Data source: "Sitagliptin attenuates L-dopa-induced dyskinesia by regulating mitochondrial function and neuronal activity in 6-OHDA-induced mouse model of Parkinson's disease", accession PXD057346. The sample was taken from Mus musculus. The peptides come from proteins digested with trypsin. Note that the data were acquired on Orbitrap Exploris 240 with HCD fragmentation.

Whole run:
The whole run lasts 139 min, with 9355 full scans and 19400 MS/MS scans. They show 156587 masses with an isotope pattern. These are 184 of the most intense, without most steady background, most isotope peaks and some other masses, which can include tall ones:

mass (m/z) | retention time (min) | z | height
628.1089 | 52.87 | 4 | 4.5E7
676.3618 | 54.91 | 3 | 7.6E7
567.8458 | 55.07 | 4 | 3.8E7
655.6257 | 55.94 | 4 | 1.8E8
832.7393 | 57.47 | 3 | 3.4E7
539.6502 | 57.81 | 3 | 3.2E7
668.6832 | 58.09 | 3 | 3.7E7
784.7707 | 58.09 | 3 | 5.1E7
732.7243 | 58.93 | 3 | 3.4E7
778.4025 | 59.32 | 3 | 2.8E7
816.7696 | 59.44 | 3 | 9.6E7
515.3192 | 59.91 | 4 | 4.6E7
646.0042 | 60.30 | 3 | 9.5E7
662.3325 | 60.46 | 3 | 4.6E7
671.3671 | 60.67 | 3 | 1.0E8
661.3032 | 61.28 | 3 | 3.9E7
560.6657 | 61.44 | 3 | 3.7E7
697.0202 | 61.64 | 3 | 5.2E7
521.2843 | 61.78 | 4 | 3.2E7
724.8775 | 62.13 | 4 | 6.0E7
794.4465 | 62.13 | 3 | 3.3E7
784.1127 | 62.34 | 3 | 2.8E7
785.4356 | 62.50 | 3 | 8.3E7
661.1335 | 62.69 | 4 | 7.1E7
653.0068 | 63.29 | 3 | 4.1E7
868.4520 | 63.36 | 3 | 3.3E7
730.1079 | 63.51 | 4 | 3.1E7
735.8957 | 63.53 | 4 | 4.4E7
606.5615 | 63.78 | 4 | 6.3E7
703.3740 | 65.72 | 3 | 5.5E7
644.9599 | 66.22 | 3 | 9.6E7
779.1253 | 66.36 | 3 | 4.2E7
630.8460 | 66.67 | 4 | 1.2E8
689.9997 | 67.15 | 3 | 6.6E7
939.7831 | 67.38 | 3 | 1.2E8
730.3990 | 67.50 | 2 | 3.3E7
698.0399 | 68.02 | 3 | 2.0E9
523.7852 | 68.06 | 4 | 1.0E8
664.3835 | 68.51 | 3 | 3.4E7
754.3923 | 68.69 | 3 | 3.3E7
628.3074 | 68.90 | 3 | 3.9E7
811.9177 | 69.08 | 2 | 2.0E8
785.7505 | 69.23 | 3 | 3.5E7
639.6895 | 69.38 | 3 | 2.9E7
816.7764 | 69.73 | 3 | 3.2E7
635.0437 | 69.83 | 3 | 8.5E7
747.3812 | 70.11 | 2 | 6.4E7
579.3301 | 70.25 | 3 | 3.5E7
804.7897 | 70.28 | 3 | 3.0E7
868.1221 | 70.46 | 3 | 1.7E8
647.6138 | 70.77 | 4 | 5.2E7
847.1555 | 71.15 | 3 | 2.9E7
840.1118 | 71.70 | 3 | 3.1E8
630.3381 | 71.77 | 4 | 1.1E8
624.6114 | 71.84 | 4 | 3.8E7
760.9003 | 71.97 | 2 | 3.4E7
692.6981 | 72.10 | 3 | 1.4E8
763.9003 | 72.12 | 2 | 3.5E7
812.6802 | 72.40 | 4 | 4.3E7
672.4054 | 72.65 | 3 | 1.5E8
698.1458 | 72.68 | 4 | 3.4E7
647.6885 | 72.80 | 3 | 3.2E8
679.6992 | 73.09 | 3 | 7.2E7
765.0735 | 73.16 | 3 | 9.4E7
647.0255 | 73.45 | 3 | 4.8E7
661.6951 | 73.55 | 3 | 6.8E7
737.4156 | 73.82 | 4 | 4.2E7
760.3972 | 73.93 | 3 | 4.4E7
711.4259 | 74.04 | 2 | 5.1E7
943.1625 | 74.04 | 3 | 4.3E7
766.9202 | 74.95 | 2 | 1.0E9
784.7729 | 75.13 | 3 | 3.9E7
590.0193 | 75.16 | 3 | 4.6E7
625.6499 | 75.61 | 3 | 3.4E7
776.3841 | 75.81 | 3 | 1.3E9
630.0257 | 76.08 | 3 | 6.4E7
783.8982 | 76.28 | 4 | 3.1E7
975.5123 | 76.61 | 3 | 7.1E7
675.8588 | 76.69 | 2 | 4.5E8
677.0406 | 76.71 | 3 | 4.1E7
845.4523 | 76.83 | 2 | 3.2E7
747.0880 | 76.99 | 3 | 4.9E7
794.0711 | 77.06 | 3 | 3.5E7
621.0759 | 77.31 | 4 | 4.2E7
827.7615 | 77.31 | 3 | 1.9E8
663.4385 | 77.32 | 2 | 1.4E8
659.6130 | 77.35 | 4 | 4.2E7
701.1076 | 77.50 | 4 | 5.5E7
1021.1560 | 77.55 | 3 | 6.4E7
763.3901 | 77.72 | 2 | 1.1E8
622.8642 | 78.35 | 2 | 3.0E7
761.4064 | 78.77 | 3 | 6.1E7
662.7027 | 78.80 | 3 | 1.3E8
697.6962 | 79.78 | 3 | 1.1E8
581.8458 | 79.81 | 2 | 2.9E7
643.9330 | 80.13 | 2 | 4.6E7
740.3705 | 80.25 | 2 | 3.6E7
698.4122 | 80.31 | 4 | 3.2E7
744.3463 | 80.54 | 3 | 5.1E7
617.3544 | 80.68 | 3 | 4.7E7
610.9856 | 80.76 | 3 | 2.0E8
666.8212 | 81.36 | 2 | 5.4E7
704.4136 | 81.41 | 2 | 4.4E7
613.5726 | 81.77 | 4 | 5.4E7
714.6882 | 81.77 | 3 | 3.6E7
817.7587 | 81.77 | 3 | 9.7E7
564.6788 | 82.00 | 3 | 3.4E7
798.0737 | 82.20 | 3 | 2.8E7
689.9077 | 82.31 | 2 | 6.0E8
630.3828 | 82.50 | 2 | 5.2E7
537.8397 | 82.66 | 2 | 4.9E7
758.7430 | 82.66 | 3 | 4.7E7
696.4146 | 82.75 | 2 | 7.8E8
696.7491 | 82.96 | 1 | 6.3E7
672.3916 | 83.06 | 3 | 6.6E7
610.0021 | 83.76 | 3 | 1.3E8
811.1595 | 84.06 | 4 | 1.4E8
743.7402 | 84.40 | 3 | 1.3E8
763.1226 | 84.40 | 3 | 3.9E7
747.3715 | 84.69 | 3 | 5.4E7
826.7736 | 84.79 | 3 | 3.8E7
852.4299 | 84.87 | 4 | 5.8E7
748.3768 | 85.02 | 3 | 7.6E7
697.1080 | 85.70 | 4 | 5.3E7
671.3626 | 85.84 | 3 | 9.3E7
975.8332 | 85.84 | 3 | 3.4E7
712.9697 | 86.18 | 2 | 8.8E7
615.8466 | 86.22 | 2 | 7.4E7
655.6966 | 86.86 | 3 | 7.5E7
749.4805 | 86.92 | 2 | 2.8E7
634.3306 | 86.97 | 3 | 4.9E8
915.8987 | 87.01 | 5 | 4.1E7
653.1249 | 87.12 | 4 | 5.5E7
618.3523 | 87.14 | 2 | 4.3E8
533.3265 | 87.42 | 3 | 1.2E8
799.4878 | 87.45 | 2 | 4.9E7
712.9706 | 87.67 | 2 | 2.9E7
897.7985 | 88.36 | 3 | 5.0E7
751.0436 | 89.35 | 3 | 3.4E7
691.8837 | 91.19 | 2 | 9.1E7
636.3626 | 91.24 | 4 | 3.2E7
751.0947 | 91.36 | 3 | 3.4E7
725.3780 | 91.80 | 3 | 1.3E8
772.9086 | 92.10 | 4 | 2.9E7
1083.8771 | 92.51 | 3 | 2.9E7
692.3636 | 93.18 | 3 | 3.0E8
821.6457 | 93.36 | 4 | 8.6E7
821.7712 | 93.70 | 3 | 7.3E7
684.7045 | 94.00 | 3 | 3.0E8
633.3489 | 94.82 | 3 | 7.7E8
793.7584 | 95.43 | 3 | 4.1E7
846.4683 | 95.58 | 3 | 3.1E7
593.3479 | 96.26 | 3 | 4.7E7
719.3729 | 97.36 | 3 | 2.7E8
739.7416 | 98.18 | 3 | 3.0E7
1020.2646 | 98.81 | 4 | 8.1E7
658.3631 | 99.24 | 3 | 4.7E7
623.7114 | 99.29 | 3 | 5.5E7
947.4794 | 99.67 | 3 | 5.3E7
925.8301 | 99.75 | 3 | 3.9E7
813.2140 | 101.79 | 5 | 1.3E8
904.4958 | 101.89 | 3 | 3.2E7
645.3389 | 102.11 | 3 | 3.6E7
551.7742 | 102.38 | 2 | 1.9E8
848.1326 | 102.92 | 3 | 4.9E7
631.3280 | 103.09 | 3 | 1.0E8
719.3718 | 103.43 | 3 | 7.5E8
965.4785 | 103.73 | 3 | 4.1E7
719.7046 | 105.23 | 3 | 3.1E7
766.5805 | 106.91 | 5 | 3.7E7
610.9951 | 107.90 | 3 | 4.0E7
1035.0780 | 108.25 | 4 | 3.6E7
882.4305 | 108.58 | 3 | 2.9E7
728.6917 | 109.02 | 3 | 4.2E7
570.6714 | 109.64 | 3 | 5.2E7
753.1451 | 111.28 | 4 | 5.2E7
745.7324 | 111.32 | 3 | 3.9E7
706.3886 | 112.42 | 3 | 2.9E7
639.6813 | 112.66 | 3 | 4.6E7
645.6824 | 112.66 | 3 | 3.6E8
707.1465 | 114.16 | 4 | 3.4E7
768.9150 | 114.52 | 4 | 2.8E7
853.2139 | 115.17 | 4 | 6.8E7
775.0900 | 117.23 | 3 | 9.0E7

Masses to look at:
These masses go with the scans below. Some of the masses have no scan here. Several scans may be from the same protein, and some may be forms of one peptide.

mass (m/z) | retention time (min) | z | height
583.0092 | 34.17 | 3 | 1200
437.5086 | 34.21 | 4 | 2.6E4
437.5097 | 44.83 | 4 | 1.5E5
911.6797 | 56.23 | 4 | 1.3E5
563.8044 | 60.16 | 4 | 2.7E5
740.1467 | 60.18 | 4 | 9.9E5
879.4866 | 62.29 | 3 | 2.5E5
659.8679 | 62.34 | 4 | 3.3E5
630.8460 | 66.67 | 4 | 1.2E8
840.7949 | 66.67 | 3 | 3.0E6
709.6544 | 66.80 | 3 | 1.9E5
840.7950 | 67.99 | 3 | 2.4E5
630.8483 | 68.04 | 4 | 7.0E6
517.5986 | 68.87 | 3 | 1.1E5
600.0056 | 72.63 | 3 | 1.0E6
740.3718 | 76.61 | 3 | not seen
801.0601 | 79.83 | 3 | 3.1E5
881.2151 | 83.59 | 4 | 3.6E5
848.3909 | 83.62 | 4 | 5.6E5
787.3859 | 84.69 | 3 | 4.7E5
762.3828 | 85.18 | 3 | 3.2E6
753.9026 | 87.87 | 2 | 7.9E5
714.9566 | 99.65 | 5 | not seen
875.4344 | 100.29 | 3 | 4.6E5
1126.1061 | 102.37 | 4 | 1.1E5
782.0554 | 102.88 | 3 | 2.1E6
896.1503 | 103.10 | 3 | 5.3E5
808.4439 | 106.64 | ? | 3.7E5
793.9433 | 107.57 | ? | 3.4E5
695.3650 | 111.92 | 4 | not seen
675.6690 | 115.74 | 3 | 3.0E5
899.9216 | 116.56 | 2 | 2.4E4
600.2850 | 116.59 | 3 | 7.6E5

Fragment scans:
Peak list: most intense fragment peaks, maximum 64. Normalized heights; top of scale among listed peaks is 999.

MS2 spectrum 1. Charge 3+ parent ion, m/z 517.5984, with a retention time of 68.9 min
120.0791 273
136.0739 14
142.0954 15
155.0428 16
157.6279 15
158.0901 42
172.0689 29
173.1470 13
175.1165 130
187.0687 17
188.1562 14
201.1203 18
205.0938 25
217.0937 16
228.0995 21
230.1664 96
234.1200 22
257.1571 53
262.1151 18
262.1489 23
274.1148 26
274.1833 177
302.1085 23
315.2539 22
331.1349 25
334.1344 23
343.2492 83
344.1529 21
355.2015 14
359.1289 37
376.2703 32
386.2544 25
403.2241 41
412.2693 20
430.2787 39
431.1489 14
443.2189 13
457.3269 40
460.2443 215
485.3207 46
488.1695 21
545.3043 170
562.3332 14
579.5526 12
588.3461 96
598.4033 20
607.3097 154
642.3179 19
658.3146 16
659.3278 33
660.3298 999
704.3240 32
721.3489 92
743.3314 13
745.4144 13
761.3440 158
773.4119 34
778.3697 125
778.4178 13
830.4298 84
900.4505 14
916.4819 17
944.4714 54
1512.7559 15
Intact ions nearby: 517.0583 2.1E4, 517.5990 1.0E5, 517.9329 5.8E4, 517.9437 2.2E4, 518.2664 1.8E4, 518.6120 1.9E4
Suggested sequence: [TMT6plex]-LSDDIGNFGEVR
Chance of being right: 0.99
Source protein: Sodium- and chloride-dependent glycine transporter 1 (Slc6a9, P28571)
Fragment annotation:
mz,ion
120.08,immonium F
158.09,y1-NH3
172.07,int. GN
175.12,y1
187.07,int. GE
205.09,int. FG
230.17,intact tag
234.12,int. NF-CO
257.16,y2-NH3
262.12,int. NF
274.18,y2
315.25,a1
334.13,int. FGE
343.25,b1
403.22,y3
412.27,b2-H2O
430.28,b2
443.22,y4-NH3
460.24,y4
545.30,b3
607.31,y5
642.32,b4-H2O
660.33,b4
704.32,y6-NH3
721.35,y6
745.41,a5
761.34,y7-NH3
773.41,b5
778.37,y7
830.43,b6
916.48,a7
944.47,b7

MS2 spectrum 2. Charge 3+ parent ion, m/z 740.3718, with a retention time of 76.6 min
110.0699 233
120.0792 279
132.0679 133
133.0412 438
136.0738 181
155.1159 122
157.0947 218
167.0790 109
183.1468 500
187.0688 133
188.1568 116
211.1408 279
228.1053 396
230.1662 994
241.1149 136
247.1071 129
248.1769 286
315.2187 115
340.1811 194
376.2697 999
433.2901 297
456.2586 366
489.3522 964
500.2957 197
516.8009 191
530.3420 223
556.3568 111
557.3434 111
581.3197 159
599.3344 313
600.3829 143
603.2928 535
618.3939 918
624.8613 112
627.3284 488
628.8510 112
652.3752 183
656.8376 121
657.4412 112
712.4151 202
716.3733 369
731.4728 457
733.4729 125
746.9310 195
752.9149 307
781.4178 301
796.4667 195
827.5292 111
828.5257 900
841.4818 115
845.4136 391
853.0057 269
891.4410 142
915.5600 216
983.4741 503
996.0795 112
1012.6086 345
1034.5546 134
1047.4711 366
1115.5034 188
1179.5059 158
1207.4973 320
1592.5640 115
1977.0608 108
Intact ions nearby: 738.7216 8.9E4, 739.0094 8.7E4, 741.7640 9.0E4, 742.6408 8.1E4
Suggested sequence: [TMT6plex]-PEM[Oxidation]LESDC[Carbamidomethyl]PSPLELK[TMT6plex]
Chance of being right: 0.99
Source protein: Dual specificity calcium/calmodulin-dependent 3',5'-cyclic nucleotide phosphodiesterase 1B (Pde1b, Q01065)
Fragment annotation:
mz,ion
133.04,immonium C(cam)
230.17,intact tag
340.18,int. PLE
376.27,y1
456.26,b2
489.35,y2
600.38,y3-H2O
603.29,b3
618.39,y3
652.38,b4-CH4SO
716.37,b4
731.47,y4
781.42,b5-CH4SO
828.53,y5
845.41,b5
915.56,y6
983.47,b7-CH4SO
1012.61,y7
1047.47,b7
1179.51,a8
1207.50,b8

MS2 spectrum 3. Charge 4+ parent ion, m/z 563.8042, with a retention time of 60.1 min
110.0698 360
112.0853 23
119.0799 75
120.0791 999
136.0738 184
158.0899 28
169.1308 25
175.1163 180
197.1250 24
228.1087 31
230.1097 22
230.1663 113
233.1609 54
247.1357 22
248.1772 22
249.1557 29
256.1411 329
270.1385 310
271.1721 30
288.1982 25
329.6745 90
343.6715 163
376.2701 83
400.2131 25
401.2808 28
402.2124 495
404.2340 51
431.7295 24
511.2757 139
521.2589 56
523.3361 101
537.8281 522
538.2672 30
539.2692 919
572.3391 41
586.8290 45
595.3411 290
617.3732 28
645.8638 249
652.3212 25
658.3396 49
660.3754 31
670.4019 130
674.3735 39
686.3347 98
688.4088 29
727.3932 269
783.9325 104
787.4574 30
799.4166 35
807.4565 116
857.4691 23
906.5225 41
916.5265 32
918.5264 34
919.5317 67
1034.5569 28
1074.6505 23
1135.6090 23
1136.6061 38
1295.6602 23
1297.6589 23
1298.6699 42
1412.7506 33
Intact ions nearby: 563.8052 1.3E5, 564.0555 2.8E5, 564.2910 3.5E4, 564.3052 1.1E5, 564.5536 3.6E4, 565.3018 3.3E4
Suggested sequence: [TMT6plex]-GDHFLYTN[Deamidated]GK[TMT6plex]C[Carbamidomethyl]VILR
Chance of being right: 0.99
Source protein: WD repeat-containing protein 1 (Wdr1, O88342)
Fragment annotation:
mz,ion
110.07,immonium H
112.09,immonium R-NH3
120.08,immonium F
136.07,immonium Y
158.09,y1-NH3
175.12,y1
230.17,intact tag
270.14,b3++
271.17,y2-NH3
288.20,y2
343.67,b4++
400.21,b5++
401.28,y3
402.21,b2
511.28,a3
521.26,b3-H2O
537.83,y7++
539.27,b3
586.83,y8-NH3++
595.34,y8++
645.86,y9++
658.34,a4
660.38,y5
674.37,int. GK[TMT6plex]C[Carbamidomethyl]V
686.33,b4
727.39,y10++
783.93,y11++
799.42,b5
857.47,y12++
1074.65,y7

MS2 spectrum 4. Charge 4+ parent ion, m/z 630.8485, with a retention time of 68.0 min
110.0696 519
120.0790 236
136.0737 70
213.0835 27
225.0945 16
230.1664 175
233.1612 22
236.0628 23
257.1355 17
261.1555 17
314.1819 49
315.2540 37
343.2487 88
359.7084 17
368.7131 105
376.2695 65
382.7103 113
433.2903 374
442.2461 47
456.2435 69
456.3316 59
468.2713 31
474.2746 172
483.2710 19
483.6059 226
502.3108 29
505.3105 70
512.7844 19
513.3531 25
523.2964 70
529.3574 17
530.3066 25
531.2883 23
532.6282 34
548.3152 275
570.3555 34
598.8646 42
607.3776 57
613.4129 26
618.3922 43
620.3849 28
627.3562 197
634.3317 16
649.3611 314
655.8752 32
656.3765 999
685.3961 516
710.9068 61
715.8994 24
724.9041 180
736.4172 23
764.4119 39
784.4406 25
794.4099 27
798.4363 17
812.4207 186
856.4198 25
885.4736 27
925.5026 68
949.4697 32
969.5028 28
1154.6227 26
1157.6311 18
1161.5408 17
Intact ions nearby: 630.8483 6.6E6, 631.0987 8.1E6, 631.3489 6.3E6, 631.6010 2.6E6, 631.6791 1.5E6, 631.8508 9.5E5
Suggested sequence: [TMT6plex]-ILGGDPK[TMT6plex]GDHFLYTN[Deamidated]GK[TMT6plex]
Chance of being right: 0.99
Source protein: WD repeat-containing protein 1 (Wdr1, O88342)
Fragment annotation:
mz,ion
110.07,immonium H
120.08,immonium F
136.07,immonium Y
213.08,int. DP
230.17,intact tag
233.16,int. FL-CO
261.16,int. FL
315.25,a1
343.25,b1
376.27,y1
433.29,y2
456.33,b2
483.61,b10+++
513.35,b3
530.31,y3-H2O
531.29,y3-NH3
532.63,b11+++
548.32,y3
570.36,b7++
598.86,b8++
627.36,int. GDPK[TMT6plex]
649.36,y4
656.38,b9++
685.40,b5
715.90,b10-H2O++
724.90,b10++
764.41,int. PK[TMT6plex]GDH
794.41,y5-H2O
798.44,b11++
812.42,y5
925.50,y6

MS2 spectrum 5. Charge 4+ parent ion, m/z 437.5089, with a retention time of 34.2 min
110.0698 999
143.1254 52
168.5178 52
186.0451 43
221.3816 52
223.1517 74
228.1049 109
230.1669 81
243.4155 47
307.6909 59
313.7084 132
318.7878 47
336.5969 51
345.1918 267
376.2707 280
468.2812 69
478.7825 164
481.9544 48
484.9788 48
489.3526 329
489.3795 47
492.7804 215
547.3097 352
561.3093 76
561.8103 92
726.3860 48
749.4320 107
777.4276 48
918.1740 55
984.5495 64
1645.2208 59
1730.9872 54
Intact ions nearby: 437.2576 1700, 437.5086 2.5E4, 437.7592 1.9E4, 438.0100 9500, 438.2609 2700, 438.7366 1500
Suggested sequence: [TMT6plex]-DLREIQHHLK[TMT6plex]
Chance of being right: 0.99
Source protein: Endophilin-A1 (Sh3gl2, Q62420)
Fragment annotation:
mz,ion
110.07,immonium H
230.17,intact tag
307.69,b3++
313.71,y3++
345.19,b1
376.27,y1
468.28,y9+++
489.35,y2
492.78,b6++
561.31,b7++
561.81,b7++ 13C
726.39,b4-NH3
984.55,b6

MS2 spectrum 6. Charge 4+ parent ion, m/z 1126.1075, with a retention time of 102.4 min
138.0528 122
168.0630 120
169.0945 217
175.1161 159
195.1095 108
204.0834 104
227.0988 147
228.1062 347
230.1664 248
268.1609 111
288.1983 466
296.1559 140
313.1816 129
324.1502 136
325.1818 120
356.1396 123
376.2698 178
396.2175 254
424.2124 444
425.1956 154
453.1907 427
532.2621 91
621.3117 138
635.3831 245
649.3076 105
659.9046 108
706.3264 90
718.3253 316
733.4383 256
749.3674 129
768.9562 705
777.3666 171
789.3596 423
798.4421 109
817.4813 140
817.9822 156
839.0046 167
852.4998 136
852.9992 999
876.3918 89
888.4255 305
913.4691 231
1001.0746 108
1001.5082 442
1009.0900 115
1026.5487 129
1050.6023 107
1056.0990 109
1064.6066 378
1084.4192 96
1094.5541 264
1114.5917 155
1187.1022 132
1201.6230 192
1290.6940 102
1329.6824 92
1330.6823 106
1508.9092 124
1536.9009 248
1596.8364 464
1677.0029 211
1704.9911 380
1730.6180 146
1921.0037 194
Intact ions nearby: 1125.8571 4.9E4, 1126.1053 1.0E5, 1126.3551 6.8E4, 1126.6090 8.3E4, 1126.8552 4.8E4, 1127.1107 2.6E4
Suggested sequence: [TMT6plex]-K[TMT6plex]RVEFVTFAPAPPTQPPEEPVGAPAVQSILVAGEEDIR at M+1
Chance of being right: 0.90
Source protein: Transmembrane protein 132A (Tmem132a, Q922P8)
Fragment annotation:
mz,ion
169.09,int. AP
175.12,y1
195.11,int. PP
227.10,int. PE
230.17,intact tag
268.16,int. PAV
288.20,y2
296.16,int. PPT
324.15,int. PPE
325.18,int. PVGA
356.14,int. PEE
396.22,int. PAVQ
424.21,int. PPTQ
453.19,int. PPEE
532.26,y4
649.31,int. PPEEPV
659.90,b7++
718.33,y6
733.44,b8++
768.96,b9++
789.36,y7
817.48,b10++
817.98,b10++ 13C
853.00,b11++
888.43,y8
1001.51,y9
1064.61,b15++
1114.59,y10
1187.10,y23++
1201.62,y11
1290.69,b19++
1329.68,y12
1330.68,y12 13C
1508.91,a9
1536.90,b9
1596.84,y15
1677.00,a11
1704.99,b11
1921.00,y19

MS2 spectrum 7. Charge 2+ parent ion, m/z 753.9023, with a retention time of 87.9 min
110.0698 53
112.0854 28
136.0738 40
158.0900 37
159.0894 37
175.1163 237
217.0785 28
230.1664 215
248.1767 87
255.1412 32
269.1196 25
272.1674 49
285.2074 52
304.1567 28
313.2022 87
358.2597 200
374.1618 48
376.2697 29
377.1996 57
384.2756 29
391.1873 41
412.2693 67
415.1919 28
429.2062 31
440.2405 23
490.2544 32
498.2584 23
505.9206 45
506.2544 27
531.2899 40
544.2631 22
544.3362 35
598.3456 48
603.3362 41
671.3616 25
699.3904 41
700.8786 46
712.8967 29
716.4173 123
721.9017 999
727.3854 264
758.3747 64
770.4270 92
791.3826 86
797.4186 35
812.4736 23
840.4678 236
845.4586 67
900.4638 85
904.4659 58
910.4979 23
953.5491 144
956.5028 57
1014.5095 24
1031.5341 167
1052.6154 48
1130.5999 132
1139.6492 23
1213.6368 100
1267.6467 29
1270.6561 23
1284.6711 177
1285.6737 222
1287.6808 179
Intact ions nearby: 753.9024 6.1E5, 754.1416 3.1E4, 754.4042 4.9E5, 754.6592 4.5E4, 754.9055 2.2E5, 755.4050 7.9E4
Suggested sequence: [TMT6plex]-M[Oxidation]VWEILVSER
Chance of being right: 0.99
Source protein: Transmembrane protein 132A (Tmem132a, Q922P8)
Fragment annotation:
mz,ion
112.09,immonium R-NH3
158.09,y1-NH3
159.09,immonium W
175.12,y1
230.17,intact tag
304.16,y2
374.16,y3-NH3
377.20,b1
391.19,y3
412.27,b2-CH4SO
415.19,int. VWE
429.21,int. WEI
490.25,y4
598.35,b3-CH4SO
603.34,y5
699.39,y6-NH3
716.42,y6
721.90,precursor-CH4SO++
727.39,b4-CH4SO
791.38,b4
840.47,b5-CH4SO
845.46,y7
904.47,b5
953.55,b6-CH4SO
1014.51,y8-NH3
1031.53,y8
1052.62,b7-CH4SO
1130.60,y9
1139.65,b8-CH4SO

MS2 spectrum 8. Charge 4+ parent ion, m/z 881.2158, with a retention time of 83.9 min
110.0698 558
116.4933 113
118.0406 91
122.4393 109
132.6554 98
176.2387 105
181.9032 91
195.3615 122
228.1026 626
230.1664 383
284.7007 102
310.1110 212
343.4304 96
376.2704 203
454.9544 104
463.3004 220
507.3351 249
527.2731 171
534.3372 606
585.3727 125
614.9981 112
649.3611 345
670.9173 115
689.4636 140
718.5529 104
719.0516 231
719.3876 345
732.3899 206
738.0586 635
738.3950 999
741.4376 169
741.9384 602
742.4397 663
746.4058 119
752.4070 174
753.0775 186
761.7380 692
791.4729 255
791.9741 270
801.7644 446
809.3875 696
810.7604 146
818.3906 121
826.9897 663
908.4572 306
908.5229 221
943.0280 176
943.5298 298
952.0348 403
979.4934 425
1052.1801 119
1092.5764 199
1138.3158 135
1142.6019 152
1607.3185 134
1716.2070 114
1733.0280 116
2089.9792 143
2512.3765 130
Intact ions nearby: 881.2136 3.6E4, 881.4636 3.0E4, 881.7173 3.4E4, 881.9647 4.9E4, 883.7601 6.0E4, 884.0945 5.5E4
Suggested sequence: [TMT6plex]-LLEAK[TMT6plex]GPVTDVAYSHDGAFLAVC[Carbamidomethyl]DASK[TMT6plex]
Chance of being right: 0.99
Source protein: WD repeat-containing protein 1 (Wdr1, O88342)
Fragment annotation:
mz,ion
110.07,immonium H
230.17,intact tag
310.11,int. HDG
376.27,y1
463.30,y2
507.34,b5++
534.34,y3
585.37,b3
649.36,y4
719.05,b16+++
719.39,b16+++ 13C
738.06,b17+++
738.40,b17+++ 13C
741.94,b10++
742.44,b10++ 13C
761.74,b18+++
791.47,b11++
791.97,b11++ 13C
809.39,y5
810.76,b19+++
826.99,b12++
908.46,y6
908.52,b13++
943.03,b14-H2O++
943.53,b14-NH3++
952.03,b14++
979.49,y7
1092.58,y8

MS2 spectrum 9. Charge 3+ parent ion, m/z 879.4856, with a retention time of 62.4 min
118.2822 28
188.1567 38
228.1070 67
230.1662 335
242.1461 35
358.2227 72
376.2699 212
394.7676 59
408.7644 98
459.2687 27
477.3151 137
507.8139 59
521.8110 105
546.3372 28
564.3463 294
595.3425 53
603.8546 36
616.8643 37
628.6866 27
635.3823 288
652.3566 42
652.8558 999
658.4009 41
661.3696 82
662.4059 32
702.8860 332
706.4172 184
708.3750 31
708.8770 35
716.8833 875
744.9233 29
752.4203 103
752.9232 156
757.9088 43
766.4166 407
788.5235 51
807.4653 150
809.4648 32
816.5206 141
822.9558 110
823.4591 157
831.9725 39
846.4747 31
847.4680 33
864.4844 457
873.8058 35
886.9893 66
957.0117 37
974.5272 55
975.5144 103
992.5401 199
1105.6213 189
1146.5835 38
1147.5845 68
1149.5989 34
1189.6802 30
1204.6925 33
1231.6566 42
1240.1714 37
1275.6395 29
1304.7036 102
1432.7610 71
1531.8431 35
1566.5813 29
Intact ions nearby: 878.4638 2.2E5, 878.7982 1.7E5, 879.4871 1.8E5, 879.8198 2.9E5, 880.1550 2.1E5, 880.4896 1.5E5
Suggested sequence: [TMT6plex]-QTK[TMT6plex]PEFDQVLQGTAASTK[TMT6plex]
Chance of being right: 0.99
Source protein: Exocyst complex component 7 (Exoc7, O35250)
Fragment annotation:
mz,ion
230.17,intact tag
242.15,int. LQ
358.22,b1
376.27,y1
408.76,b3++
459.27,b2
477.32,y2
521.81,b5++
546.34,y3-H2O
564.35,y3
595.34,b6++
635.38,y4
652.86,b7++
706.42,y5
708.38,b8-NH3++
708.88,b8-NH3++ 13C
716.88,b8++
757.91,b9-NH3++
766.42,b9++
788.52,a3
807.47,y6
816.52,b3
822.96,b10++
823.46,b10++ 13C
846.47,y7-H2O
864.48,y7
873.81,precursor-NH3+++
886.99,b11++
957.01,b13-H2O++
974.53,y8-H2O
975.51,y8-NH3
992.54,y8
1105.62,y9
1189.68,b6
1204.69,y10
1304.70,b7
1432.76,b8

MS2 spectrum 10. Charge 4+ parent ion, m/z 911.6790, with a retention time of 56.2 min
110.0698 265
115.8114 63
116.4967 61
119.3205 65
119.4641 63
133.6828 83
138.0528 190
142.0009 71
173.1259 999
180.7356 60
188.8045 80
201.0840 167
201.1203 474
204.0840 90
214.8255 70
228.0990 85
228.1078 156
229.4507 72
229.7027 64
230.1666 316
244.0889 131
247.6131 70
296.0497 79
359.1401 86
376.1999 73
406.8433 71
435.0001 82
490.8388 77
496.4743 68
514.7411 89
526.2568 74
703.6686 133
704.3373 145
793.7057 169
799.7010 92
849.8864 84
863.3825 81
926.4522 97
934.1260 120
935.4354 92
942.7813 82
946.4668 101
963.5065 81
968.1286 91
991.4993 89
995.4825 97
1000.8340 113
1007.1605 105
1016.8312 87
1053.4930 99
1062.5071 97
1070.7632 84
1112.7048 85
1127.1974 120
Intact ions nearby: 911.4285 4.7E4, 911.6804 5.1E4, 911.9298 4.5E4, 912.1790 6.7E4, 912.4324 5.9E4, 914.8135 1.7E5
Suggested sequence: no confident match

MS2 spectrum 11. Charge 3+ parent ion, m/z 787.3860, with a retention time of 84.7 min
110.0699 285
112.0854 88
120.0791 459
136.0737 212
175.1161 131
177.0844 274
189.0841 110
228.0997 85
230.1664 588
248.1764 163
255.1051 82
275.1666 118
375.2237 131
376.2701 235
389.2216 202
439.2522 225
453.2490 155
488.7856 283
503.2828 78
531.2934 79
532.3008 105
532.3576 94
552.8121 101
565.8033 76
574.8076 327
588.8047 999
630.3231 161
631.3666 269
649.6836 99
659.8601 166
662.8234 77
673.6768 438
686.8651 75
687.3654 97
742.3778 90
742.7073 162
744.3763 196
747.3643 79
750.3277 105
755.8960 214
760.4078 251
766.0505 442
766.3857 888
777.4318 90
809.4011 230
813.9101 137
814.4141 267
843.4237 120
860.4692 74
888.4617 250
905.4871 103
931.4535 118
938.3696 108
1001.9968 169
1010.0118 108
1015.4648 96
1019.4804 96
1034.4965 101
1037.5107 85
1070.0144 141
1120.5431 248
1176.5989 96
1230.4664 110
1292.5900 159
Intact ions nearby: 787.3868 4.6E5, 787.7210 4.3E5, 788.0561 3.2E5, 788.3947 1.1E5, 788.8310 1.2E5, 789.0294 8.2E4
Suggested sequence: [TMT6plex]-YRVEQVGDM[Oxidation]IDRLFDTSA
Chance of being right: 0.90
Source protein: Exocyst complex component 7 (Exoc7, O35250)
Fragment annotation:
mz,ion
112.09,immonium R-NH3
120.08,immonium F
136.07,immonium Y
177.08,y2
230.17,intact tag
275.17,b2++
389.22,b4++
453.25,b5++
531.29,b7++
532.30,b2-NH3
588.80,b8++
631.37,b3-NH3
760.41,b4-NH3
766.05,precursor-CH4SO+++
766.39,precursor-CH4SO+++ 13C
777.43,b4
809.40,y7
888.46,b5-NH3
905.49,b5
1037.51,y9
1120.54,y10-CH4SO
1176.60,b8
1292.59,y12-CH4SO

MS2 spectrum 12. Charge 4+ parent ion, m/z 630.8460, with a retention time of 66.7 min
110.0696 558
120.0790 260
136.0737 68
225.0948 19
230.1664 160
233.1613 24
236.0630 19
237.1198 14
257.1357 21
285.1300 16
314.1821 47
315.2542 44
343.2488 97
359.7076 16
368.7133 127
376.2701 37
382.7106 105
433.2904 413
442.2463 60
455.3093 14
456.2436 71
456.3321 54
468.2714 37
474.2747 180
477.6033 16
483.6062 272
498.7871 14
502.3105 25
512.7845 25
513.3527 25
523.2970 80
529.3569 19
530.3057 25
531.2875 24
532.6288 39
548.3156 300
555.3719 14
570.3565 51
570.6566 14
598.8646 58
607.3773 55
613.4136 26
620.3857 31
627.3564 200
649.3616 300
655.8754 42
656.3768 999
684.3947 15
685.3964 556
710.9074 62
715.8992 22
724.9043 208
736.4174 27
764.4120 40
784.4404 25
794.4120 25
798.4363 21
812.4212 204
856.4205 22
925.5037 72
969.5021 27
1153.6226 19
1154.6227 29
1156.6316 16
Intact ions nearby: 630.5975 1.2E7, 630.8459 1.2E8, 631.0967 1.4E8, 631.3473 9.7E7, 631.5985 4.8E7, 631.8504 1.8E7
The same precursor as scan 4. The peaks in common include that scan's b11++, b11+++, y1, y2, y3, y4, y5 and y6.
Suggested sequence: [TMT6plex]-ILGGDPK[TMT6plex]GDHFLYTN[Deamidated]GK[TMT6plex]
Chance of being right: 0.99
Source protein: WD repeat-containing protein 1 (Wdr1, O88342)
Fragment annotation:
mz,ion
110.07,immonium H
120.08,immonium F
136.07,immonium Y
230.17,intact tag
257.14,int. HF-CO
285.13,int. HF
315.25,a1
343.25,b1
376.27,y1
433.29,y2
455.31,int. PK[TMT6plex]
456.33,b2
483.61,b10+++
513.35,b3
530.31,y3-H2O
531.29,y3-NH3
532.63,b11+++
548.32,y3
570.36,b7++
598.86,b8++
627.36,int. GDPK[TMT6plex]
649.36,y4
656.38,b9++
685.40,b5
715.90,b10-H2O++
724.90,b10++
764.41,int. PK[TMT6plex]GDH
794.41,y5-H2O
798.44,b11++
812.42,y5
925.50,y6

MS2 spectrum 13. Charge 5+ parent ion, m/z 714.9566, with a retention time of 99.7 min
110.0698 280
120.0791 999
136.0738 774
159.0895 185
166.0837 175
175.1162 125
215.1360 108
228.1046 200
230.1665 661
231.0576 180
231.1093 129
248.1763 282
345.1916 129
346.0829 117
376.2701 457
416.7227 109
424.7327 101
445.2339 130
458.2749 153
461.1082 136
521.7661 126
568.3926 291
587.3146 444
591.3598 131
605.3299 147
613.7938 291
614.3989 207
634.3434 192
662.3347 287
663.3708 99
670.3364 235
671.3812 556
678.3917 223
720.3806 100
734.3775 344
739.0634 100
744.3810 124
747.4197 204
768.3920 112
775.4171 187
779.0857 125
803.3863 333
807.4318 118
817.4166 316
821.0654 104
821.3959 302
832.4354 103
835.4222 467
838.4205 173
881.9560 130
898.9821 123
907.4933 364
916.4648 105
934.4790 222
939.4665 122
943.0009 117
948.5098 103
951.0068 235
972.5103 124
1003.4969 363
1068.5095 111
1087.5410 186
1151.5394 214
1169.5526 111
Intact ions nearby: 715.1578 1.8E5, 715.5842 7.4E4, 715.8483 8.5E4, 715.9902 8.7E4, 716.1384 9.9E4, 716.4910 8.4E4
Suggested sequence: [TMT6plex]-DLEFTIYDDDDVSPFLDGLEERPQRK[TMT6plex]
Chance of being right: 0.90
Source protein: Proteasome subunit alpha type-1 (Psma1, Q9R1P4)
Fragment annotation:
mz,ion
120.08,immonium F
136.07,immonium Y
230.17,intact tag
345.19,b1
346.08,int. DDD
376.27,y1
445.23,int. SPFL
458.27,b2
461.11,int. DDDD
587.31,b3
605.33,y13+++
634.34,y14+++
671.38,y9++
720.38,y10-NH3++
734.38,b4
807.43,a5
817.42,b5-H2O
835.42,b5
898.98,y13-NH3++
907.49,y13++
948.51,b6
951.01,y14++

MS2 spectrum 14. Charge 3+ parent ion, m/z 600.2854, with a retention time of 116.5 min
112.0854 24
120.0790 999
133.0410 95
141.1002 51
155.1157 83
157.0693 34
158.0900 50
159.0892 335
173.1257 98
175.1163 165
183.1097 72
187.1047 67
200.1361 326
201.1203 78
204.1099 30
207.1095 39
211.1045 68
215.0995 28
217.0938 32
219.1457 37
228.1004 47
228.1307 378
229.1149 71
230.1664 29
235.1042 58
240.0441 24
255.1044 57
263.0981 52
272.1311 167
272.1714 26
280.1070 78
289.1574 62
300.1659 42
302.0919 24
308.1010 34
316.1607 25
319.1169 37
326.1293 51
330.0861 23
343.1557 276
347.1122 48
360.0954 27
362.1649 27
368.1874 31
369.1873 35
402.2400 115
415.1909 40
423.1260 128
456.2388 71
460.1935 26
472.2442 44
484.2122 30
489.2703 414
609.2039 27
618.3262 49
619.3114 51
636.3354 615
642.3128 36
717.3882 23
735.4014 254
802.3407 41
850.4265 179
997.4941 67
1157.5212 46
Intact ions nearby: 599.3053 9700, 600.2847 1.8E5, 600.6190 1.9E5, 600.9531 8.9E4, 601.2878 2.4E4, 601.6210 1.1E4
Suggested sequence: NLDLWC[Carbamidomethyl]FDVFSLNR
Chance of being right: 0.99
Source protein: Dual specificity calcium/calmodulin-dependent 3',5'-cyclic nucleotide phosphodiesterase 1B (Pde1b, Q01065)
Fragment annotation:
mz,ion
112.09,immonium R-NH3
120.08,immonium F
133.04,immonium C(cam)
158.09,y1-NH3
159.09,immonium W
173.13,int. SL-CO
175.12,y1
183.11,int. SL-H2O
187.10,int. DV-CO
200.14,a2
201.12,int. SL
207.11,int. FS-CO
211.10,b2-NH3
215.10,int. DV
217.09,int. FS-H2O
228.13,b2
229.11,int. LD
235.10,int. FS
263.10,int. FD
272.13,y2-NH3
272.17,int. LW-CO
280.11,int. C[Carbamidomethyl]F-CO
289.16,y2
300.17,int. LW
308.10,int. C[Carbamidomethyl]F
319.12,int. WC[Carbamidomethyl]-CO
326.13,b3-NH3
343.16,b3
347.11,int. WC[Carbamidomethyl]
362.16,int. FDV
402.24,y3
415.19,int. DLW
423.13,int. C[Carbamidomethyl]FD
456.24,b4
460.19,int. LWC[Carbamidomethyl]
472.24,y4-NH3
489.27,y4
609.20,int. WC[Carbamidomethyl]FD
618.33,y5-H2O
619.31,y5-NH3
636.34,y5
642.31,b5
717.39,y6-H2O
735.40,y6
802.34,b6
850.43,y7
997.49,y8
1157.52,y9

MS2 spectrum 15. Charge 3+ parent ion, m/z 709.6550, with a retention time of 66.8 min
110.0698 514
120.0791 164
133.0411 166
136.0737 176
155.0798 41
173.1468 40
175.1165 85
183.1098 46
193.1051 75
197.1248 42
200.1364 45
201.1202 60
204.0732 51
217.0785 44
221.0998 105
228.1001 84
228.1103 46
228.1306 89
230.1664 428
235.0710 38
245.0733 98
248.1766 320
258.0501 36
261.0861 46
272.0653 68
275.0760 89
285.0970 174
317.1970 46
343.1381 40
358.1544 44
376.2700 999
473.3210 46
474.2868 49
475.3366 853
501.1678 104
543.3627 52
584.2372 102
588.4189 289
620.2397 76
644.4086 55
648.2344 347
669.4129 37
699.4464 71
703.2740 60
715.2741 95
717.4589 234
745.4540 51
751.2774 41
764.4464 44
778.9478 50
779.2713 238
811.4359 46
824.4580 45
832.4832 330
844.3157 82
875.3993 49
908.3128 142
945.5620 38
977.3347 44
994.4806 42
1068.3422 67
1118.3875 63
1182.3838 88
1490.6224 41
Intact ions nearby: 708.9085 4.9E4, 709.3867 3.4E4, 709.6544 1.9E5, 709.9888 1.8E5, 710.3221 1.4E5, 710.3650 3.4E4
Suggested sequence: HM[Oxidation]SEFMEC[Carbamidomethyl]NLDELVK[TMT6plex]
Chance of being right: 0.98
Source protein: Proteasome subunit alpha type-1 (Psma1, Q9R1P4)
Fragment annotation:
mz,ion
110.07,immonium H
120.08,immonium F
133.04,immonium C(cam)
200.14,int. NL-CO
217.08,int. SE
221.10,b2-CH4SO
228.13,int. NL
230.17,intact tag
235.07,int. M[Oxidation]S
245.07,int. DE
261.09,int. ME
275.08,int. C[Carbamidomethyl]N
285.10,b2
358.15,int. LDE
376.27,y1
475.34,y2
501.17,b4
584.24,b5-CH4SO
588.42,y3
620.24,a5
648.23,b5
699.45,y4-H2O
715.27,b6-CH4SO
717.46,y4
751.28,a6
779.27,b6
832.48,y5
844.32,b7-CH4SO
908.31,b7
945.56,y6
1068.34,b8
1118.39,b9-CH4SO
1182.38,b9

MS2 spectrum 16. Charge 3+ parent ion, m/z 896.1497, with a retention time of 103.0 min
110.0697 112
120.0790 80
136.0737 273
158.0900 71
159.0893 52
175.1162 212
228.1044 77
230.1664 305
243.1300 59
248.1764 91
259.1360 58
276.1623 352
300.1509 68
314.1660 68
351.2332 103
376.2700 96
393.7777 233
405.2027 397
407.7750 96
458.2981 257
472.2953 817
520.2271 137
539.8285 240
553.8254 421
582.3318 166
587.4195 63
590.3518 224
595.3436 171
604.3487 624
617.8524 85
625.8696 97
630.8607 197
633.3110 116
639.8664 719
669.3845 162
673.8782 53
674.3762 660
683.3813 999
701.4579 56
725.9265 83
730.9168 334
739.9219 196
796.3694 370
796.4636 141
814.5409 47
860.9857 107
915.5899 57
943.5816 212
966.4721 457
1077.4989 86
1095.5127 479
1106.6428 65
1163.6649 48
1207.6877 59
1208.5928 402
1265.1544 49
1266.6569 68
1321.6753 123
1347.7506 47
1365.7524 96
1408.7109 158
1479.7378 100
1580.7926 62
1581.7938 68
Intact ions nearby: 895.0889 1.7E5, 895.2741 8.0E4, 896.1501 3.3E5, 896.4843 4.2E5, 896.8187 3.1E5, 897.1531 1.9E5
Suggested sequence: [TMT6plex]-K[TMT6plex]NLEYTASLLEAVYIDETR
Chance of being right: 0.99
Source protein: Dual specificity calcium/calmodulin-dependent 3',5'-cyclic nucleotide phosphodiesterase 1B (Pde1b, Q01065)
Fragment annotation:
mz,ion
136.07,immonium Y
158.09,y1-NH3
175.12,y1
230.17,intact tag
243.13,int. LE
259.14,y2-NH3
276.16,y2
300.15,int. EAV
314.17,int. LEA
351.23,b2++
405.20,y3
407.78,b3++
472.30,b4++
520.23,y4
553.83,b5++
587.42,b1
595.34,b6-H2O++
604.35,b6++
630.86,b7-H2O++
633.31,y5
639.87,b7++
674.38,b8-H2O++
683.38,b8++
701.46,b2
730.92,b9-H2O++
739.92,b9++
796.37,y6
796.46,b10++
814.54,b3
860.99,b11++
915.59,a4
943.58,b4
966.47,y8
1077.50,y9-H2O
1095.51,y9
1106.64,b5
1207.69,b6
1208.59,y10
1321.68,y11
1347.75,b8-H2O
1365.75,b8
1408.71,y12
1479.74,y13
1580.79,y14
1581.79,y14 13C

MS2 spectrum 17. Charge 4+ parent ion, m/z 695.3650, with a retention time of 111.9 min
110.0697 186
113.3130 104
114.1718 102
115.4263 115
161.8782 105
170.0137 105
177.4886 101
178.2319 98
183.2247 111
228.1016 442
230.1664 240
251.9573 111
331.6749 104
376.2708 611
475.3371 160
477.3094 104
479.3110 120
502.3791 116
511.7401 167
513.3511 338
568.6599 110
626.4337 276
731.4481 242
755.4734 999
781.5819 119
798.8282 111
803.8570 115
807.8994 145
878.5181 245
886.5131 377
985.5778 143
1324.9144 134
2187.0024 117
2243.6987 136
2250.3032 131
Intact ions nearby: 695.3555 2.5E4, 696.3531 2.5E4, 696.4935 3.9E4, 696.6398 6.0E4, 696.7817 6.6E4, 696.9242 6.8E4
Suggested sequence: [TMT6plex]-ALVIEMVLATDMSC[Carbamidomethyl]HFQQVK[TMT6plex]
Chance of being right: 0.90
Source protein: Dual specificity calcium/calmodulin-dependent 3',5'-cyclic nucleotide phosphodiesterase 1B (Pde1b, Q01065)
Fragment annotation:
mz,ion
110.07,immonium H
230.17,intact tag
376.27,y1
475.34,y2
513.35,b3
626.43,b4
731.45,y4
755.47,b5
878.52,y5
886.51,b6
985.58,b7

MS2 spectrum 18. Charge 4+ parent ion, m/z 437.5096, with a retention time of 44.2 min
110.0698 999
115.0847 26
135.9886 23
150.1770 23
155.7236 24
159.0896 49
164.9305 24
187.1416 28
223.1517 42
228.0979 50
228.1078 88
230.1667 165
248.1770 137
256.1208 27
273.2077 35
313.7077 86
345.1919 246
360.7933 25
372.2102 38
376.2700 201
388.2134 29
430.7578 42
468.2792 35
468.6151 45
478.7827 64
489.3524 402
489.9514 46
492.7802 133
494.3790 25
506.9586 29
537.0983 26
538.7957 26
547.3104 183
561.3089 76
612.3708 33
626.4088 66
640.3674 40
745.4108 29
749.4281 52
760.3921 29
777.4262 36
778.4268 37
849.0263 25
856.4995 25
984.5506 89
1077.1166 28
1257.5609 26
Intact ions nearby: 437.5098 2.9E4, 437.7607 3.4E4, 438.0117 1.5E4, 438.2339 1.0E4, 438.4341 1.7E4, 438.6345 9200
Same precursor as scan 5, but 10 min later. The peaks in common include scan 5's b1, b6, b6++, b7++, y1, y2, y3++ and y9+++.
Suggested sequence: [TMT6plex]-DLREIQHHLK[TMT6plex]
Chance of being right: 0.99
Source protein: Endophilin-A1 (Sh3gl2, Q62420)
Fragment annotation:
mz,ion
110.07,immonium H
230.17,intact tag
313.71,y3++
345.19,b1
372.21,b4++
376.27,y1
468.28,y9+++
468.62,y9+++ 13C
489.35,y2
492.78,b6++
561.31,b7++
626.41,y3
856.50,b5
984.55,b6

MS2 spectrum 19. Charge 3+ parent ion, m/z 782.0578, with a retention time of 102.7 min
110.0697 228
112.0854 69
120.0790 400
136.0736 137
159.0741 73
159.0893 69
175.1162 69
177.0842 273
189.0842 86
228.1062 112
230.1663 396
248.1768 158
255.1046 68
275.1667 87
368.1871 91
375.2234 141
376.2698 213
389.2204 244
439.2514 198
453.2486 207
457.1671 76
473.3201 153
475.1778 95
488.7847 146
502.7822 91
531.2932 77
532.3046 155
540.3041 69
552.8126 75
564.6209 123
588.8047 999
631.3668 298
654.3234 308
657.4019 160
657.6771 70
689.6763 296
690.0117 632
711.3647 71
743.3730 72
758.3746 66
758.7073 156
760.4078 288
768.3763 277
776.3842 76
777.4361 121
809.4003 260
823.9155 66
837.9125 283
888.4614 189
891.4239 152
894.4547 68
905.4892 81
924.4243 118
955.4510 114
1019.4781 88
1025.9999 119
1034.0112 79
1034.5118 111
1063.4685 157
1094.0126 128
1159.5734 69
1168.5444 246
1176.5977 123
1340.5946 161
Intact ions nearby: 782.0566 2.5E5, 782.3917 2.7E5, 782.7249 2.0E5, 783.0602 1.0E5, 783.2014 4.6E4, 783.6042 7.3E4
Relative to scan 11, the neutral mass is about 15.98 Da lighter. The peaks in common include scan 11's b4++, b5, b5++, b7++, b8, b8++, y2 and y7.
Suggested sequence: [TMT6plex]-YRVEQVGDMIDRLFDTSA
Chance of being right: 0.99
Source protein: Exocyst complex component 7 (Exoc7, O35250)
Fragment annotation:
mz,ion
112.09,immonium R-NH3
120.08,immonium F
136.07,immonium Y
159.07,y2-H2O
177.08,y2
189.08,int. TS
230.17,intact tag
275.17,b2++
389.22,b4++
453.25,b5++
475.18,int. DMID
502.78,b6++
531.29,b7++
532.30,b2-NH3
588.80,b8++
631.37,b3-NH3
654.32,b9++
760.41,b4-NH3
768.38,b11++
776.38,precursor-NH3+++
777.44,b4
809.40,y7
837.91,b12-NH3++
888.46,b5-NH3
894.45,b13-NH3++
905.49,b5
924.42,y8
1034.01,b15++
1034.51,b15++ 13C
1159.57,b8-NH3
1168.54,y10
1176.60,b8
1340.59,y12

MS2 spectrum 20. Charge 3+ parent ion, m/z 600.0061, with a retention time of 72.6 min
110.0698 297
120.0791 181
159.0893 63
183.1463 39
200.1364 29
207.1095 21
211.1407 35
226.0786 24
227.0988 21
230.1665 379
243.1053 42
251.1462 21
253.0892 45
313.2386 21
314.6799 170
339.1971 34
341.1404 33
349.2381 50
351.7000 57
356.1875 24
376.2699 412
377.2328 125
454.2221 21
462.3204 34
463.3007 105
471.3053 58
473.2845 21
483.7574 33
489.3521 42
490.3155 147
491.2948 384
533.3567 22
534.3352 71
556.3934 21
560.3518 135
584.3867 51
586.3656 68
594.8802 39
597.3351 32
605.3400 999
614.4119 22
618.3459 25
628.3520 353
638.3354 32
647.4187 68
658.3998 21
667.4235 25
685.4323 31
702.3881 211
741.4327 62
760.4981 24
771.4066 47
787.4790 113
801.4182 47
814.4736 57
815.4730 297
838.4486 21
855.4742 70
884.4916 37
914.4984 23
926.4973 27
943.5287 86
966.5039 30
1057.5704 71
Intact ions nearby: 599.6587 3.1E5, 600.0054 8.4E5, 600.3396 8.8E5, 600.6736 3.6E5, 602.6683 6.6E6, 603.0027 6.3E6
Suggested sequence: [TMT6plex]-FIDPLQNLHDK[TMT6plex]
Chance of being right: 0.99
Source protein: Endophilin-A1 (Sh3gl2, Q62420)
Fragment annotation:
mz,ion
110.07,immonium H
120.08,immonium F
183.15,int. PL-CO
211.14,int. PL
230.17,intact tag
243.11,int. QN
251.15,int. LH
253.09,int. HD
314.68,y3++
339.20,int. PLQ
349.24,a1
356.19,int. LQN
376.27,y1
377.23,b1
454.22,int. DPLQ
462.32,a2
473.28,y2-H2O
483.76,y6-NH3++
490.32,b2
491.29,y2
597.34,y8++
605.34,b3
628.35,y3
702.39,y10-H2O++
741.43,y4
787.48,a5
815.47,b5
838.45,y5-NH3
855.47,y5
926.50,b6-NH3
943.53,b6
966.50,y6-NH3
1057.57,b7

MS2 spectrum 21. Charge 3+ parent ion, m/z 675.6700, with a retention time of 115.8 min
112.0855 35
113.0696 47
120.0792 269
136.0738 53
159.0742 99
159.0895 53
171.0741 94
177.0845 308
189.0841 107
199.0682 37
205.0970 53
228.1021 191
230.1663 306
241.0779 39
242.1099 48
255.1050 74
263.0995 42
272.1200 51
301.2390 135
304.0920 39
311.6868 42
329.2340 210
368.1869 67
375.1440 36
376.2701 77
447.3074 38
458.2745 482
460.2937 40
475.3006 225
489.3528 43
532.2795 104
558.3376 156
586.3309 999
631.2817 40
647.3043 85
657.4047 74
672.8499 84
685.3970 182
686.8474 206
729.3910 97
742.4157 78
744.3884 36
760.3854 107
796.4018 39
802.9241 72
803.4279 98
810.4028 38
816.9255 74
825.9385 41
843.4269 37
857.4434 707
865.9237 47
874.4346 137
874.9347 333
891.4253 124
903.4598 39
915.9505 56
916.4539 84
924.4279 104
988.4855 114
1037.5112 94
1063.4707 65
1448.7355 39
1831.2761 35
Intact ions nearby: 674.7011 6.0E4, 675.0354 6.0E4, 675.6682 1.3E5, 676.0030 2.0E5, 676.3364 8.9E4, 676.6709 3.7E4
Against scan 19, the neutral mass is about 319.16 Da lighter. The peaks in common include that scan's y2 and y8. Shifted by that mass, divided by the ion's charge: that scan's b4 to 458.27 (b2 here), b5 to 586.33 (b3 here), b8 to 857.44 (b6 here), b15++ to 874.43 (b13++ here).
Suggested sequence: [TMT6plex]-VEQVGDMIDRLFDTSA
Chance of being right: 0.99
Source protein: Exocyst complex component 7 (Exoc7, O35250)
Fragment annotation:
mz,ion
112.09,immonium R-NH3
120.08,immonium F
159.07,y2-H2O
171.07,int. TS-H2O
177.08,y2
189.08,int. TS
230.17,intact tag
263.10,int. FD
272.12,int. VGD
301.24,a1
304.09,int. GDM
329.23,b1
375.14,y4-H2O
458.27,b2
532.28,int. DRLF
558.34,a3
586.33,b3
657.40,a4
685.40,b4
686.85,b10++
742.42,b5
816.93,b12++
857.44,b6
865.92,b13-NH3++
874.43,b13++
915.95,b14-H2O++
916.45,b14-H2O++ 13C
924.43,y8
988.49,b7
1037.51,y9

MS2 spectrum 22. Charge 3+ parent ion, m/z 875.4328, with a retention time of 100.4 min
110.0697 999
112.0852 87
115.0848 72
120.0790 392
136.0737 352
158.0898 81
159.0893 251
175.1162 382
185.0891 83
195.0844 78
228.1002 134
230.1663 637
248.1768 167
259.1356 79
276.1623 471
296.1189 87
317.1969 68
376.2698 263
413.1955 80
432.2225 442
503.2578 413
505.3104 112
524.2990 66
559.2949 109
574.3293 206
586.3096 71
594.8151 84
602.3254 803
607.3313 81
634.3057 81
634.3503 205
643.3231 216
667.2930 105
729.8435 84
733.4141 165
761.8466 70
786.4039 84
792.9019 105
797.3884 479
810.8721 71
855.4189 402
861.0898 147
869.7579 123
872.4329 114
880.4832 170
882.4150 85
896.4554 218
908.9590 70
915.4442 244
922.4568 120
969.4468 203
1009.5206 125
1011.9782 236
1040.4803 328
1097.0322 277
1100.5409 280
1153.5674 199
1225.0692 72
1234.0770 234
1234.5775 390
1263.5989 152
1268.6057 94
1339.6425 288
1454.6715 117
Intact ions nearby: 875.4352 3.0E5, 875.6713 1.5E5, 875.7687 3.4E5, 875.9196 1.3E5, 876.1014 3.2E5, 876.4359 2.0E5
Suggested sequence: [TMT6plex]-SDAVPSEVRDWLASTFTQQ[Deamidated]TR
Chance of being right: 0.75
Other candidates: [TMT6plex]-SDAVPSEVRDWLASTFTQ[Deamidated]QTR (confidence 0.25)
The doubt is over which residue is modified.
Source protein: Dual specificity calcium/calmodulin-dependent 3',5'-cyclic nucleotide phosphodiesterase 1B (Pde1b, Q01065)
Fragment annotation (top candidate):
mz,ion
112.09,immonium R-NH3
120.08,immonium F
158.09,y1-NH3
159.09,immonium W
175.12,y1
185.09,int. PS
230.17,intact tag
259.14,y2-NH3
276.16,y2
317.20,b1
413.20,int. VPSE
432.22,b2
503.26,b3
574.33,a4
602.33,b4
634.31,y5
643.32,b10++
786.40,b6
792.90,b12++
855.42,y14++
869.76,precursor-NH3+++
882.42,y7
915.44,b7
922.46,b15++
969.45,y8
1011.98,y17++
1040.48,y9
1097.03,y19++
1153.57,y10
1268.61,b10-NH3
1339.64,y11
1454.67,y12

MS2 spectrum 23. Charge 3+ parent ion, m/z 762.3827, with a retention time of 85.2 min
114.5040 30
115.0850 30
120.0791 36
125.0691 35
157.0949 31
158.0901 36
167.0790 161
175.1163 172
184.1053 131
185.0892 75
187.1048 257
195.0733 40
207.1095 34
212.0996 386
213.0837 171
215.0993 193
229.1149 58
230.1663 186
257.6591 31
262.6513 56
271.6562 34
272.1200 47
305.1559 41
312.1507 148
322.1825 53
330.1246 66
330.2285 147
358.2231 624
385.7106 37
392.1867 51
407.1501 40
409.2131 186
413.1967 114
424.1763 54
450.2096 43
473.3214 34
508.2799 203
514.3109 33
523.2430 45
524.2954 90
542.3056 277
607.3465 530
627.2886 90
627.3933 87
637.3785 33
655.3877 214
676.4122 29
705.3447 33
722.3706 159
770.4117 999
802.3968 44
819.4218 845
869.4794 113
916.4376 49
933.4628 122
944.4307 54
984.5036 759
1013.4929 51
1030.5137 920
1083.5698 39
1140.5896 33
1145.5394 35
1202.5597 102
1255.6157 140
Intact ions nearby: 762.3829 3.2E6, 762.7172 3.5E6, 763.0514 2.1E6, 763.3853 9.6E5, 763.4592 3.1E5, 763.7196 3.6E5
Suggested sequence: [TMT6plex]-QPSLDVDVGDPNPDVVSFR
Chance of being right: 0.99
Source protein: Dual specificity calcium/calmodulin-dependent 3',5'-cyclic nucleotide phosphodiesterase 1B (Pde1b, Q01065)
Fragment annotation:
mz,ion
120.08,immonium F
157.09,int. VG
158.09,y1-NH3
167.08,int. PS-H2O
175.12,y1
184.11,int. PN-CO
185.09,int. PS
187.10,int. VS
212.10,int. PN
213.08,int. DP
215.10,int. DV
229.11,int. LD
230.17,intact tag
272.12,int. DVG
305.16,y2-NH3
312.15,int. PDV
322.18,y2
330.12,int. DVD
330.23,a1
358.22,b1
392.19,y3-NH3
409.21,y3
413.20,int. PSLD
424.18,int. DPNP
508.28,y4
514.31,a3
523.24,int. PNPDV
524.30,b3-H2O
542.31,b3
607.35,y5
627.29,int. PSLDVD
627.39,a4
637.38,b4-H2O
655.39,b4
705.34,y6-NH3
722.37,y6
770.41,b5
802.40,y7-NH3
819.42,y7
869.48,b6
916.44,y8-NH3
933.46,y8
984.50,b7
1013.49,y9-NH3
1030.51,y9
1083.57,b8
1140.59,b9
1145.54,y10
1202.56,y11
1255.62,b10

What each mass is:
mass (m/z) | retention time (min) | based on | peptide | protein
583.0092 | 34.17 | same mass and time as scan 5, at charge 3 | [TMT6plex]-DLREIQHHLK[TMT6plex] | Sh3gl2
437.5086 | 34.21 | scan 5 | [TMT6plex]-DLREIQHHLK[TMT6plex] | Sh3gl2
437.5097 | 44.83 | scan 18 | [TMT6plex]-DLREIQHHLK[TMT6plex] | Sh3gl2
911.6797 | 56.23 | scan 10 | unknown | -
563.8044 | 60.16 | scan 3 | [TMT6plex]-GDHFLYTN[Deamidated]GK[TMT6plex]C[Carbamidomethyl]VILR | Wdr1
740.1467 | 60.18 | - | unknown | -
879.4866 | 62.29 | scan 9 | [TMT6plex]-QTK[TMT6plex]PEFDQVLQGTAASTK[TMT6plex] | Exoc7
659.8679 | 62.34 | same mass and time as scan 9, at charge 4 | [TMT6plex]-QTK[TMT6plex]PEFDQVLQGTAASTK[TMT6plex] | Exoc7
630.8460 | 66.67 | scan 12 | [TMT6plex]-ILGGDPK[TMT6plex]GDHFLYTN[Deamidated]GK[TMT6plex] | Wdr1
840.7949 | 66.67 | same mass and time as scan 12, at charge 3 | [TMT6plex]-ILGGDPK[TMT6plex]GDHFLYTN[Deamidated]GK[TMT6plex] | Wdr1
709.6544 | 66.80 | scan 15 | HM[Oxidation]SEFMEC[Carbamidomethyl]NLDELVK[TMT6plex] | Psma1
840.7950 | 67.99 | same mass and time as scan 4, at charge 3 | [TMT6plex]-ILGGDPK[TMT6plex]GDHFLYTN[Deamidated]GK[TMT6plex] | Wdr1
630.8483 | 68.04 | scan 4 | [TMT6plex]-ILGGDPK[TMT6plex]GDHFLYTN[Deamidated]GK[TMT6plex] | Wdr1
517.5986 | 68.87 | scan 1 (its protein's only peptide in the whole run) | [TMT6plex]-LSDDIGNFGEVR | Slc6a9 (rests on one peptide)
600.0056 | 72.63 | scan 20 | [TMT6plex]-FIDPLQNLHDK[TMT6plex] | Sh3gl2
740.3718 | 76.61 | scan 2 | [TMT6plex]-PEM[Oxidation]LESDC[Carbamidomethyl]PSPLELK[TMT6plex] | Pde1b
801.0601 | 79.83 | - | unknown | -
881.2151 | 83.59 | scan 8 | [TMT6plex]-LLEAK[TMT6plex]GPVTDVAYSHDGAFLAVC[Carbamidomethyl]DASK[TMT6plex] | Wdr1
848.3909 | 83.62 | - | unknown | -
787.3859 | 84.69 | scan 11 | [TMT6plex]-YRVEQVGDM[Oxidation]IDRLFDTSA | Exoc7
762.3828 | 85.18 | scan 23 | [TMT6plex]-QPSLDVDVGDPNPDVVSFR | Pde1b
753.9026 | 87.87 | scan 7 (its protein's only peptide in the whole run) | [TMT6plex]-M[Oxidation]VWEILVSER | Tmem132a (rests on one peptide)
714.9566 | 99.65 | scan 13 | [TMT6plex]-DLEFTIYDDDDVSPFLDGLEERPQRK[TMT6plex] | Psma1
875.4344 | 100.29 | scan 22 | [TMT6plex]-SDAVPSEVRDWLASTFTQQ[Deamidated]TR (site uncertain) | Pde1b
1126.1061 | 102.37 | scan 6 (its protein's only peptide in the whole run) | [TMT6plex]-K[TMT6plex]RVEFVTFAPAPPTQPPEEPVGAPAVQSILVAGEEDIR at M+1 | Tmem132a (rests on one peptide)
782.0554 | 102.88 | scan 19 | [TMT6plex]-YRVEQVGDMIDRLFDTSA | Exoc7
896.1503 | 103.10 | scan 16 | [TMT6plex]-K[TMT6plex]NLEYTASLLEAVYIDETR | Pde1b
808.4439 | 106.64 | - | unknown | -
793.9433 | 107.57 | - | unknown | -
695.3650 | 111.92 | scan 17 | [TMT6plex]-ALVIEMVLATDMSC[Carbamidomethyl]HFQQVK[TMT6plex] | Pde1b
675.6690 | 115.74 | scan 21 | [TMT6plex]-VEQVGDMIDRLFDTSA | Exoc7
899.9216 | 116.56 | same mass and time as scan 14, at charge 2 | NLDLWC[Carbamidomethyl]FDVFSLNR | Pde1b
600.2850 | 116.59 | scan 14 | NLDLWC[Carbamidomethyl]FDVFSLNR | Pde1b

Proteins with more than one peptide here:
- Scans 2, 14, 16, 17, 22 and 23: 6 peptides of Dual specificity calcium/calmodulin-dependent 3',5'-cyclic nucleotide phosphodiesterase 1B (Pde1b, Q01065). These scans cover residues 9-23, 57-75, 89-109, 159-172, 324-343 and 463-481 of its 535 residues.
- Scans 3, 4, 8 and 12: 3 peptides of WD repeat-containing protein 1 (Wdr1, O88342). These scans cover residues 22-43 and 485-511 of its 606 residues.
- Scans 5, 18 and 20: 2 peptides of Endophilin-A1 (Sh3gl2, Q62420). These scans cover residues 139-159 of its 352 residues.
- Scans 6 and 7: 2 peptides of Transmembrane protein 132A (Tmem132a, Q922P8). These scans cover residues 381-390 and 956-993 of its 1018 residues.
- Scans 9, 11, 19 and 21: 3 peptides of Exocyst complex component 7 (Exoc7, O35250). These scans cover residues 390-407 and 680-697 of its 697 residues.
- Scans 13 and 15: 2 peptides of Proteasome subunit alpha type-1 (Psma1, Q9R1P4). These scans cover residues 175-189 and 218-243 of its 263 residues.